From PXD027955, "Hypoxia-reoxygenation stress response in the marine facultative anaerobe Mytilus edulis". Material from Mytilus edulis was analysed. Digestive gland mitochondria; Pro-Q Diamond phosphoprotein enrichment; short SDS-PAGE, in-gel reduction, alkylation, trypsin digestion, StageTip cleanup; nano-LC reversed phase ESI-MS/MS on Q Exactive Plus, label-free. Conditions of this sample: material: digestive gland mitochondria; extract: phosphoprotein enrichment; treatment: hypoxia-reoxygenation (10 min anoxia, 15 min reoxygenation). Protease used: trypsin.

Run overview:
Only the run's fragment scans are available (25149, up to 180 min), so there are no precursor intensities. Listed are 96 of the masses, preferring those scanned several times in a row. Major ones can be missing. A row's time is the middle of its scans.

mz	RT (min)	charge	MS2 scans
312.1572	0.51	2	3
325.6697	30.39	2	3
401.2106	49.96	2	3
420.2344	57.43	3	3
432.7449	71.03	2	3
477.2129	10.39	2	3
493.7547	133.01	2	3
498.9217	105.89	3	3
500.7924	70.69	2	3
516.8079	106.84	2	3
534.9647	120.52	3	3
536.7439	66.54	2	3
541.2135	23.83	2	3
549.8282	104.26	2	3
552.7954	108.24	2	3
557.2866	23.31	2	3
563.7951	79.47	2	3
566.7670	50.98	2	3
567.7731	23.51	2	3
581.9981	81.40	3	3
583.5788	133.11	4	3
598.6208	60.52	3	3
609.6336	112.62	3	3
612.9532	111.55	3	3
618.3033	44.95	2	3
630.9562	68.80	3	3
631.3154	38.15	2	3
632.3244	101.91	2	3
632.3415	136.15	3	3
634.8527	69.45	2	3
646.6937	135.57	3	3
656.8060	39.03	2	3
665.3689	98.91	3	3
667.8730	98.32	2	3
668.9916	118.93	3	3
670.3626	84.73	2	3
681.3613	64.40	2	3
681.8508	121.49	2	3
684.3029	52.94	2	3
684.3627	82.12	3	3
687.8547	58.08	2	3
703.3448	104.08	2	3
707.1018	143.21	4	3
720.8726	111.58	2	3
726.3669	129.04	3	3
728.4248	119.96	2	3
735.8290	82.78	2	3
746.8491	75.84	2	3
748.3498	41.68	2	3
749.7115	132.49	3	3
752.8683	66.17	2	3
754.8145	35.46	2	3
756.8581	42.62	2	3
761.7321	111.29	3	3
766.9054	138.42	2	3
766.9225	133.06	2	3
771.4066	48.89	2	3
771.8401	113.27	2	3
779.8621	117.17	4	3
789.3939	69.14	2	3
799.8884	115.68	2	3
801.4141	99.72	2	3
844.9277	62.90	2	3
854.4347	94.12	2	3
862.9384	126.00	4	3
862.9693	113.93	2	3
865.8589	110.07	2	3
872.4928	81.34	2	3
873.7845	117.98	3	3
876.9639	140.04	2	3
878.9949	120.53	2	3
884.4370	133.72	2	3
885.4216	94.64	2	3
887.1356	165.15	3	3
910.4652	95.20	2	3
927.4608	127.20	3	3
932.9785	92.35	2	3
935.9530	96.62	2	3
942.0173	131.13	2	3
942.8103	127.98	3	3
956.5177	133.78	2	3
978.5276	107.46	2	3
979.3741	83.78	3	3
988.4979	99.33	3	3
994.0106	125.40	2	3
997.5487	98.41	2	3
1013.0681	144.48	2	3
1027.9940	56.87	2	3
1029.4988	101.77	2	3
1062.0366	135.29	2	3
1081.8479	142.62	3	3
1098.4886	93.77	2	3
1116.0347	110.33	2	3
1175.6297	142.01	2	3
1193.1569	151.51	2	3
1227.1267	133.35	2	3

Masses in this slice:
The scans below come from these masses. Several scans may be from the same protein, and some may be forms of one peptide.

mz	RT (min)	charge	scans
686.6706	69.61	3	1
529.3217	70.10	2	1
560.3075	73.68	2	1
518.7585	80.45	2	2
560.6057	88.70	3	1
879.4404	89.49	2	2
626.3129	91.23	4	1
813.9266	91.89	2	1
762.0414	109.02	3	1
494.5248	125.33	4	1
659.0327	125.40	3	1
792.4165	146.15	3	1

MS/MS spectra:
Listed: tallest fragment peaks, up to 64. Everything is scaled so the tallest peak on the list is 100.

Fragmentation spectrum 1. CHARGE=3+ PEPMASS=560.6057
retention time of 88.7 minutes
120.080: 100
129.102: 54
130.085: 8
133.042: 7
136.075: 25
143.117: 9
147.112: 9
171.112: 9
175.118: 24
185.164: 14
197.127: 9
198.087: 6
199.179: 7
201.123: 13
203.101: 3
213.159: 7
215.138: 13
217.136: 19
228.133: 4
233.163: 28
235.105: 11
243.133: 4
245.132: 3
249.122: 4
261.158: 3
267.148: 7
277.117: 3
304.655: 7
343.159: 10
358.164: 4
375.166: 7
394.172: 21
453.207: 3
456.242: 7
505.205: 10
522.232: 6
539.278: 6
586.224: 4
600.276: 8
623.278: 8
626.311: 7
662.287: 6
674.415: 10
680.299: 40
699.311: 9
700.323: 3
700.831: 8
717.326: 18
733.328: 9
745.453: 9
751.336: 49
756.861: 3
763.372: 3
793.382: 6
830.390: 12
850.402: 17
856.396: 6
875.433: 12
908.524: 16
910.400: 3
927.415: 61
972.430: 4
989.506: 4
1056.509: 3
Putative peptide: IGGDITC[Carbamidomethyl]LVAGTQC[Carbamidomethyl]SK
Probability: 99%
From: FixB (MEDL_53655, A0A8S3U590)
Fragment matches: 129.10 (y1-H2O); 751.34 (y7); 680.30 (y6); 394.17 (y3); 717.33 (b7); 850.40 (y8); 505.21 (y4-NH3); 343.16 (b4); 733.33 (y7-H2O); 171.11 (b2); 143.12 (a2); 147.11 (y1); 699.31 (b7-H2O); 623.28 (y5); 130.09 (y1-NH3); 375.17 (internal ITC[Carbamidomethyl]); 133.04 (imm(C(cam))); 456.24 (b5); 522.23 (y4); 539.28 (b6-H2O); 662.29 (y6-H2O); 228.13 (b3)

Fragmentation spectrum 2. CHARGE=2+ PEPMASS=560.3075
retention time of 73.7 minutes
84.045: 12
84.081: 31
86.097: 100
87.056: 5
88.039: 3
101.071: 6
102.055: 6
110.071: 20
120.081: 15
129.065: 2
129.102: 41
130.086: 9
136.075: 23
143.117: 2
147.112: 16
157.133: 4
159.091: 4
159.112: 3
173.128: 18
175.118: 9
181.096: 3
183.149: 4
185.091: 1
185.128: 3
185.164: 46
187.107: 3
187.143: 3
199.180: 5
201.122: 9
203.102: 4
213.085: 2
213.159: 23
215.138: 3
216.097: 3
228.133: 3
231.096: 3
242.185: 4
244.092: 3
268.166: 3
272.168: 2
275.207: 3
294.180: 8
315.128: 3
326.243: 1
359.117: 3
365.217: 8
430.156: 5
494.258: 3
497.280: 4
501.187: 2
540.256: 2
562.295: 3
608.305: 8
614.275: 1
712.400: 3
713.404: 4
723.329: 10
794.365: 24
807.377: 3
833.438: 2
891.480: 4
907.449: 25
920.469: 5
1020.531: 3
Putative peptide: VLLADNEAFK
Probability: 99%
From: FixB (MEDL_53655, A0A8S3U590)
Fragment matches: 86.10 (imm(L/I)); 185.16 (a2); 129.10 (y1-H2O); 84.08 (imm(K-NH3)); 907.45 (y8); 794.37 (y7); 213.16 (b2); 147.11 (y1); 120.08 (imm(F)); 84.05 (imm(E-H2O)); 723.33 (y6); 130.09 (y1-NH3); 608.31 (y5); 294.18 (y2); 365.22 (y3); 102.06 (imm(E)); 430.16 (internal ADNE); 87.06 (imm(N)); 157.13 (internal LA-CO); 315.13 (internal NEA); 494.26 (y4); 1020.53 (y9); 359.12 (internal DNE); 244.09 (internal NE); 216.10 (internal NE-CO); 185.13 (internal LA); 88.04 (imm(D)); 326.24 (b3)

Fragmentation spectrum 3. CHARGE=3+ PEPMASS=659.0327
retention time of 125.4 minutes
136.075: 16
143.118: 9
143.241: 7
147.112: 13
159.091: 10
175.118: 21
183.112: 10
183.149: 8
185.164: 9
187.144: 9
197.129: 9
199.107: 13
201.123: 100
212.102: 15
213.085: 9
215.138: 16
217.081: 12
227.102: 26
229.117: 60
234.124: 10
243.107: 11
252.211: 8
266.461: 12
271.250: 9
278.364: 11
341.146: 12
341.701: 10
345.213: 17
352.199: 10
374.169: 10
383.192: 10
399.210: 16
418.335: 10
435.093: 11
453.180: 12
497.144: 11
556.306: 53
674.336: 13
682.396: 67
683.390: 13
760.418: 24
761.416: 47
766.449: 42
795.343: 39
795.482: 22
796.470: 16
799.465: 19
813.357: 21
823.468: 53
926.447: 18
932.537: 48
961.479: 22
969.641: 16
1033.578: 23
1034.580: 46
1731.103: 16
Putative peptide: DLINPEFLTHLALVHSR
Probability: 99%
From: glutamate synthase (ferredoxin) (MEDL_12458, A0A8S3QPV7)
Fragment matches: 201.12 (a2); 682.40 (y6); 229.12 (b2); 932.54 (y8); 760.42 (y13^2+); 1033.58 (y9); 795.48 (y7); 175.12 (y1); 399.21 (y3); 341.15 (internal NPE); 374.17 (internal PEF); 352.20 (internal LTH); 341.70 (y6^2+)

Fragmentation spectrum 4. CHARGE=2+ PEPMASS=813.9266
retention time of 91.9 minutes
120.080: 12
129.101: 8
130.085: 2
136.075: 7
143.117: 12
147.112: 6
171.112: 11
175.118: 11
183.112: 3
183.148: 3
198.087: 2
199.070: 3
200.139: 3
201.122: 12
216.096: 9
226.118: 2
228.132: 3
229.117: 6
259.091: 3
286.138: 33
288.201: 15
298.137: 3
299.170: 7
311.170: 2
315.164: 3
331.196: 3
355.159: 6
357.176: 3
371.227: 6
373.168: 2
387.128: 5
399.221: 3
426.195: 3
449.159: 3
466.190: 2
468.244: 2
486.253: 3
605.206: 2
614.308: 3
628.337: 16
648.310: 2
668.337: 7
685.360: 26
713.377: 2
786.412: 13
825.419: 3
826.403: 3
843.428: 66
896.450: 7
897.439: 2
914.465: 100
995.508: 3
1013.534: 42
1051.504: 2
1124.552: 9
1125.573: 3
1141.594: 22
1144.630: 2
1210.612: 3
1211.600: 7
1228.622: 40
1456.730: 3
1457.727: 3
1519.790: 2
Putative peptide: GIDLSQVAGTGPGGEIR
Probability: 99%
From: Acetyltransferase component of pyruvate dehydrogenase complex (MEDL_46351, A0A8S3TJ82)
Fragment matches: 914.47 (y10); 843.43 (y9); 1013.53 (y11); 1228.62 (y13); 286.14 (b3); 685.36 (y7); 1141.59 (y12); 628.34 (y6); 288.20 (y2); 786.41 (y8); 143.12 (a2); 201.12 (internal LS); 171.11 (b2); 175.12 (y1); 216.10 (internal SQ); 668.34 (y7-NH3); 1211.60 (y13-NH3); 896.45 (y10-H2O); 299.17 (internal QVA); 229.12 (internal ID); 371.23 (a4); 486.25 (b5); 183.11 (internal LS-H2O); 200.14 (internal QV-CO); 228.13 (internal QV); 826.40 (y9-NH3); 1457.73 (y15 isotope); 315.16 (internal SQV); 1456.73 (y15); 357.18 (internal GGEI); 614.31 (b6); 825.42 (y9-H2O); 399.22 (b4); 198.09 (internal SQ-H2O); 468.24 (b5-H2O); 897.44 (y10-NH3); 713.38 (b7)

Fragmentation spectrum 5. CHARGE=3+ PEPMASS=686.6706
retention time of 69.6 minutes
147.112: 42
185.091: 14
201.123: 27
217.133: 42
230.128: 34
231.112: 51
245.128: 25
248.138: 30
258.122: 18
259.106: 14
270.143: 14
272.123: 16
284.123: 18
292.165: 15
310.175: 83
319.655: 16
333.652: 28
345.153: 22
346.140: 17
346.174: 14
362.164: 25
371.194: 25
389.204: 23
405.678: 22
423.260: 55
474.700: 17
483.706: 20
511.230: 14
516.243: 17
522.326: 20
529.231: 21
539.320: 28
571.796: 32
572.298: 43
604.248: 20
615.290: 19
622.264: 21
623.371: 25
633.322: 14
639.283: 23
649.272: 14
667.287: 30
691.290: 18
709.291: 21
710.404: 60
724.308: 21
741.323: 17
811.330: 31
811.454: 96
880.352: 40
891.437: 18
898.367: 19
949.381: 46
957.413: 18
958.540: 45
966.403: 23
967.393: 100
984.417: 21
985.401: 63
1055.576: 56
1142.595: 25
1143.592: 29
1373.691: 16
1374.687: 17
Putative peptide: QFSPSHGSSSPFTSTVIYK picked at isotope +1
Probability: 99%
From: Uncharacterized protein (MEDL_43342, A0A8S3T9G0)
Fragment matches: 811.45 (y7); 310.18 (y2); 985.40 (b10-NH3); 710.40 (y6); 1055.58 (y9); 423.26 (y3); 147.11 (y1); 217.13 (internal PF-CO); 811.33 (b8-NH3); 667.29 (b6-NH3); 248.14 (a2); 1143.59 (y10 isotope); 333.65 (b6-H2O^2+); 201.12 (internal TV); 623.37 (y5); 1142.60 (y10); 245.13 (internal PF); 362.16 (b7-H2O^2+); 389.20 (internal TSTV); 345.15 (b3-H2O); 405.68 (b8-H2O^2+); 724.31 (b7-NH3); 984.42 (b10-H2O); 522.33 (y4); 898.37 (b9-NH3); 258.12 (b2-H2O); 891.44 (y17^2+); 741.32 (b7); 1374.69 (y13 isotope); 346.14 (b3-NH3); 1373.69 (y13); 272.12 (internal SPS); 292.17 (y2-H2O); 259.11 (b2-NH3); 633.32 (internal PFTSTV); 185.09 (internal SP); 346.17 (internal PFT)

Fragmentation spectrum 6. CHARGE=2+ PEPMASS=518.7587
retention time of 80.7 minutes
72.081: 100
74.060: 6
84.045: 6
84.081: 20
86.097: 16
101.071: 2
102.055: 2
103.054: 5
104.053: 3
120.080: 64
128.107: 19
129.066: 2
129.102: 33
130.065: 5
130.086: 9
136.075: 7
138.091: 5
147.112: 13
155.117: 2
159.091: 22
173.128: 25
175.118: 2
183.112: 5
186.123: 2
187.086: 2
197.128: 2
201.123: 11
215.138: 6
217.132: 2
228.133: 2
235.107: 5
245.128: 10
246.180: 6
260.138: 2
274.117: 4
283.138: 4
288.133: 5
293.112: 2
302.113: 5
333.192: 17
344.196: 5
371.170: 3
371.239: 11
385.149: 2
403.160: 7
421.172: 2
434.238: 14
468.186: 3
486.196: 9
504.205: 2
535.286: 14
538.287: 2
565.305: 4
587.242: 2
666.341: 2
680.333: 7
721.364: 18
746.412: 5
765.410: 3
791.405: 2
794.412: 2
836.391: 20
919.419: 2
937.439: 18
Putative peptide: VTDWTTWK
Probability: 99%
From: Apextrin C-terminal domain-containing protein (MEDL_66263, A0A8S3VEZ4)
Fragment matches: 72.08 (imm(V)); 129.10 (y1-H2O); 173.13 (a2); 159.09 (imm(W)); 84.08 (imm(K-NH3)); 836.39 (y6); 937.44 (y7); 721.36 (y5); 333.19 (y2); 434.24 (y3); 535.29 (y4); 147.11 (y1); 201.12 (b2); 130.09 (y1-NH3); 403.16 (internal TDW); 74.06 (imm(T)); 183.11 (b2-H2O); 302.11 (internal DW); 288.13 (internal WT); 274.12 (internal DW-CO); 385.15 (internal TDW-H2O); 504.21 (internal TDWT); 260.14 (internal WT-CO); 919.42 (y7-H2O)

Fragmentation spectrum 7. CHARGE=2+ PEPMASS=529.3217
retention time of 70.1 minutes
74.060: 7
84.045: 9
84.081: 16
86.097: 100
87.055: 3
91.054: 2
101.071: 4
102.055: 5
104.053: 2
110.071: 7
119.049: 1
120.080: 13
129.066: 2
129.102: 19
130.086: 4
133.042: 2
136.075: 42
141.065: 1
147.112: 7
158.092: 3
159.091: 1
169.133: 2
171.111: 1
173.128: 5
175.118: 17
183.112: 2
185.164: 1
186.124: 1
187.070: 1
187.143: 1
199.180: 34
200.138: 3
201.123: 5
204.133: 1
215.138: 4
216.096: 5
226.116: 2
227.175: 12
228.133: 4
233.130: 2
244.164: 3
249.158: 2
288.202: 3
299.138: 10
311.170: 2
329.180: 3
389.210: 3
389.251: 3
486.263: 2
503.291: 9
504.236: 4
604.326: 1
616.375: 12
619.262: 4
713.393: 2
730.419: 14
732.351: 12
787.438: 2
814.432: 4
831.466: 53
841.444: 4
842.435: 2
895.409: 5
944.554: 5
Putative peptide: LLTNLNTLR
Probability: 99%
From: IVNS1ABP (MEDL_54061, A0A8S3UHG1)
Fragment matches: 86.10 (imm(L/I)); 831.47 (y7); 199.18 (a2); 175.12 (y1); 730.42 (y6); 227.18 (b2); 616.38 (y5); 503.29 (y4); 74.06 (imm(T)); 944.55 (y8); 216.10 (internal TN); 228.13 (internal NL); 215.14 (internal LT); 814.43 (y7-NH3); 87.06 (imm(N)); 329.18 (internal LTN); 389.25 (y3); 200.14 (internal NL-CO); 288.20 (y2); 158.09 (y1-NH3); 713.39 (y6-NH3); 311.17 (internal LTN-H2O); 486.26 (y4-NH3); 187.14 (internal LT-CO)

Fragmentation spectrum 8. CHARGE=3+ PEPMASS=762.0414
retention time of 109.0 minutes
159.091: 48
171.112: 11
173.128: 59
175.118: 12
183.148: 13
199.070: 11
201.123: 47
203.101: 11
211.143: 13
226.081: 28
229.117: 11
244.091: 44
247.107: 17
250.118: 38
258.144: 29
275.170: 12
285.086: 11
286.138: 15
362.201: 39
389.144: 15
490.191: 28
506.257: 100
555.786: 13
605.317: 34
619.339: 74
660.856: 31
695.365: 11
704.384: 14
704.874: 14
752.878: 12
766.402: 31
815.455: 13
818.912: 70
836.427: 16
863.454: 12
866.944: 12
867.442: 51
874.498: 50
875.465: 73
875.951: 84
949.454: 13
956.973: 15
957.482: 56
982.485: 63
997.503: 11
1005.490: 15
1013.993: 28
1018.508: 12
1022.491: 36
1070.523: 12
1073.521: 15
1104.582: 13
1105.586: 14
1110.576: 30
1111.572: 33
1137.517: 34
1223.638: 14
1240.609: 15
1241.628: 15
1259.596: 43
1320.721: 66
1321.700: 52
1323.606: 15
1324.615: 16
Putative peptide: GAENYLDNSPLKDTFLGSSQK
Probability: 99%
From: Cytochrome P450 (MEDL_14153, A0A8S3QR26)
Fragment matches: 506.26 (y5); 619.34 (y6); 875.47 (y16^2+); 818.91 (y15^2+); 1320.72 (y12); 982.49 (y9); 867.44 (y8); 201.12 (internal LD-CO); 244.09 (internal EN); 362.20 (y3); 1111.57 (y10 isotope); 766.40 (y7); 660.86 (y12^2+); 1110.58 (y10); 258.14 (y2-NH3); 226.08 (internal EN-H2O); 1013.99 (y18^2+); 956.97 (y17^2+); 1005.49 (b19^2+); 704.38 (y13^2+); 183.15 (internal PL-CO); 211.14 (internal PL); 555.79 (y10^2+); 275.17 (y2); 752.88 (y14-NH3^2+); 866.94 (y16-NH3^2+); 229.12 (internal LD); 695.37 (y13-H2O^2+); 171.11 (internal LG)

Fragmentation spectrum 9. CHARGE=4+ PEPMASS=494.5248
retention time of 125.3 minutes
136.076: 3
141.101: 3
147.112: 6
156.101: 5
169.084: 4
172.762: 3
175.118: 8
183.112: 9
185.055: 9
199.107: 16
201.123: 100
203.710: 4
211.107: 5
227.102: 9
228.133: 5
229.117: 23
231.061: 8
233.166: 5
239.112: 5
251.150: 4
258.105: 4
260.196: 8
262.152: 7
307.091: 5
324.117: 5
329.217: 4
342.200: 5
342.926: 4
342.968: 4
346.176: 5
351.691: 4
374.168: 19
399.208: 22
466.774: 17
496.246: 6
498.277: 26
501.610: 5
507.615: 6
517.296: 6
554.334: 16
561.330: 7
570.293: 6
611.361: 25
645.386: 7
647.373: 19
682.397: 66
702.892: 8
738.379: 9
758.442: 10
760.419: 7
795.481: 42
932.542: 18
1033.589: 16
The same neutral mass as scan 3, at another charge and at about the same time. Recurring here: scan 3's b2, y1, y3, y6, y7, y8, y9 and y13^2+.
Putative peptide: DLINPEFLTHLALVHSR
Probability: 99%
From: glutamate synthase (ferredoxin) (MEDL_12458, A0A8S3QPV7)
Fragment matches: 201.12 (a2); 682.40 (y6); 795.48 (y7); 498.28 (y4); 611.36 (y5); 229.12 (b2); 399.21 (y3); 647.37 (y11^2+); 374.17 (internal PEF); 932.54 (y8); 466.77 (y8^2+); 1033.59 (y9); 199.11 (internal PE-CO); 227.10 (internal PE); 702.89 (y12-H2O^2+); 175.12 (y1); 760.42 (y13^2+); 262.15 (y2); 517.30 (y9^2+); 228.13 (internal IN); 239.11 (internal TH); 342.20 (b3); 211.11 (b2-H2O); 251.15 (internal HL)

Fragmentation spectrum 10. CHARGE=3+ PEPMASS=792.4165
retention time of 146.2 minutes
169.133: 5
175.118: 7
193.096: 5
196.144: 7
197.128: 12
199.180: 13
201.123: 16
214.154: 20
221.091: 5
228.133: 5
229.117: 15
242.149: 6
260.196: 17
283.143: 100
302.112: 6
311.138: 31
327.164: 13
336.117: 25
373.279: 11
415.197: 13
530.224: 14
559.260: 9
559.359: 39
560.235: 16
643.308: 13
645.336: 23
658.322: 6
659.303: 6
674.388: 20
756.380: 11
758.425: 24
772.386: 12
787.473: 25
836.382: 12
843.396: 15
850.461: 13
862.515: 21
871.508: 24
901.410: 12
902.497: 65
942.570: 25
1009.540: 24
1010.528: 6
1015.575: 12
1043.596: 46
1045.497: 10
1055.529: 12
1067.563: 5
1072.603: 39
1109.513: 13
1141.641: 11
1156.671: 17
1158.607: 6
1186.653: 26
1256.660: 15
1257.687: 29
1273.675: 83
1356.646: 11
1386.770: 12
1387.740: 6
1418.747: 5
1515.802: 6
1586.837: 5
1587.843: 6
Putative peptide: QIGYDVLAEETITALLNNNRK
Probability: 90%
From: Inositol 1,4,5-trisphosphate receptor (MEDL_13856, A0A8S3QXV2)
Fragment matches: 1043.60 (y9); 336.12 (internal GYD); 871.51 (y7); 758.43 (y6); 645.34 (y5); 214.15 (a2); 1156.67 (y10); 560.24 (b5-NH3); 850.46 (y15^2+); 772.39 (b7-NH3); 1386.77 (y12); 559.26 (b5-H2O); 658.32 (b6-H2O); 242.15 (b2); 1587.84 (y14 isotope); 1515.80 (y13); 659.30 (b6-NH3); 1067.56 (y19^2+); 1586.84 (y14)

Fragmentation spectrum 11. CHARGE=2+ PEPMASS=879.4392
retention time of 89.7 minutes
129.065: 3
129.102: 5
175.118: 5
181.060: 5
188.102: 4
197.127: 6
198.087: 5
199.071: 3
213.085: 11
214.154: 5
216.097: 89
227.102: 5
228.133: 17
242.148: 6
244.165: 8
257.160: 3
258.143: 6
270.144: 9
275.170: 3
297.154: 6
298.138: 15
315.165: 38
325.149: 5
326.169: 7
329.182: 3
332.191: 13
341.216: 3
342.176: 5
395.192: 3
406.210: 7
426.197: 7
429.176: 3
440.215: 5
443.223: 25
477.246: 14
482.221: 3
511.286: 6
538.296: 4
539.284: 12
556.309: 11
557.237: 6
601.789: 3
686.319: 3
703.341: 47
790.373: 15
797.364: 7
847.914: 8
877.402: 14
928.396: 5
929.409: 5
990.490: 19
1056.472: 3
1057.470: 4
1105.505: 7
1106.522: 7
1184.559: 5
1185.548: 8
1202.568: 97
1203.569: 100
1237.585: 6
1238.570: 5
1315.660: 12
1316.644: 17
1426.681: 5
Putative peptide: TNVQLPDLSSPEAMQK
Probability: 99%
From: TOM20 (MEDL_34111, A0A8S3SK54)
Fragment matches: 1203.57 (y11 isotope); 1202.57 (y11); 216.10 (b2); 703.34 (y6); 315.17 (b3); 443.22 (b4); 990.49 (y9); 228.13 (internal VQ); 790.37 (y7); 298.14 (b3-NH3); 877.40 (y8); 477.25 (y4); 1315.66 (y12); 539.28 (b5-NH3); 213.09 (internal PD); 556.31 (b5); 1185.55 (y11-NH3); 326.17 (internal LPD); 426.20 (b4-NH3); 1105.51 (y10); 406.21 (y3); 242.15 (internal QL); 258.14 (y2-NH3); 297.15 (b3-H2O); 557.24 (internal PEAMQ); 342.18 (internal NVQ); 227.10 (internal PE); 214.15 (internal QL-CO); 1426.68 (y13-NH3); 1184.56 (y11-H2O); 129.10 (y1-H2O); 198.09 (b2-H2O); 538.30 (b5-H2O); 188.10 (a2); 199.07 (b2-NH3); 257.16 (y2-H2O); 275.17 (y2); 601.79 (y11^2+); 341.22 (internal VQL); 686.32 (y6-NH3); 429.18 (internal PEAM)

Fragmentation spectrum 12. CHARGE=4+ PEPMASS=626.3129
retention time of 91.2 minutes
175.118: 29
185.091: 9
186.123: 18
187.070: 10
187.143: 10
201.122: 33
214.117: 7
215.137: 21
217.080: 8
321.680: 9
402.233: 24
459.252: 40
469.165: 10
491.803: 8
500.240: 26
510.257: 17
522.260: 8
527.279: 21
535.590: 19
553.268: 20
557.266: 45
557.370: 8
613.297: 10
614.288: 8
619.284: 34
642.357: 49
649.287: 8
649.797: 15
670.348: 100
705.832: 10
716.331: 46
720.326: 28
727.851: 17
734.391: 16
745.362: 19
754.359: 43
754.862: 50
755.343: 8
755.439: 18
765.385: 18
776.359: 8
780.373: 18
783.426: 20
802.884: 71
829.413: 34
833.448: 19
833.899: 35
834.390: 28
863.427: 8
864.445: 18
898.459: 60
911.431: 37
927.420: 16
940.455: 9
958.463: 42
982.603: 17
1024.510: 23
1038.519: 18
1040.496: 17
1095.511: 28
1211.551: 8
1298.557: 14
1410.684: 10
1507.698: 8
Putative peptide: VREDGLLDPPLSDHEIYTNYR
Probability: 99%
From: glutamate synthase (ferredoxin) (MEDL_12458, A0A8S3QPV7)
Fragment matches: 670.35 (b6); 802.88 (y13^2+); 898.46 (b8); 754.86 (y12^2+ isotope); 716.33 (y5); 557.27 (b5); 754.36 (y12^2+); 958.46 (y7); 829.41 (y6); 201.12 (internal LS); 175.12 (y1); 1095.51 (y8); 500.24 (b4); 553.27 (y4); 783.43 (b7); 745.36 (y12-H2O^2+); 535.59 (y13^3+); 755.44 (a7); 469.17 (internal SDHE); 705.83 (y11^2+); 940.46 (y7-H2O); 649.29 (y10^2+); 1507.70 (y12)

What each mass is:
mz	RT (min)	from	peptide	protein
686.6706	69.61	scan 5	QFSPSHGSSSPFTSTVIYK picked at isotope +1	Uncharacterized protein (A0A8S3T9G0)
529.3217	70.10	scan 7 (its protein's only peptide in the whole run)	LLTNLNTLR	IVNS1ABP (A0A8S3UHG1) (rests on one peptide)
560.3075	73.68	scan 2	VLLADNEAFK	FixB (A0A8S3U590)
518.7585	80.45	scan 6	VTDWTTWK	Apextrin C-terminal domain-containing protein (A0A8S3VEZ4)
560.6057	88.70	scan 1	IGGDITC[Carbamidomethyl]LVAGTQC[Carbamidomethyl]SK	FixB (A0A8S3U590)
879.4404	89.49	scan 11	TNVQLPDLSSPEAMQK	TOM20 (A0A8S3SK54)
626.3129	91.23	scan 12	VREDGLLDPPLSDHEIYTNYR	glutamate synthase (ferredoxin) (A0A8S3QPV7)
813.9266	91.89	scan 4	GIDLSQVAGTGPGGEIR	Acetyltransferase component of pyruvate dehydrogenase complex (A0A8S3TJ82)
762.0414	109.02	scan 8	GAENYLDNSPLKDTFLGSSQK	Cytochrome P450 (A0A8S3QR26)
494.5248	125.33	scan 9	DLINPEFLTHLALVHSR	glutamate synthase (ferredoxin) (A0A8S3QPV7)
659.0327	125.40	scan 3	DLINPEFLTHLALVHSR	glutamate synthase (ferredoxin) (A0A8S3QPV7)
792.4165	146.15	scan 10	QIGYDVLAEETITALLNNNRK	Inositol 1,4,5-trisphosphate receptor (A0A8S3QXV2)

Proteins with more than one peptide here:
- Scans 1 and 2: 2 peptides of FixB (MEDL_53655, A0A8S3U590). These scans cover residues 49-64 and 78-87 of its 417 residues.
- Scans 3, 9 and 12: 2 peptides of glutamate synthase (ferredoxin) (MEDL_12458, A0A8S3QPV7). These scans cover residues 216-232 and 711-731 of its 1528 residues.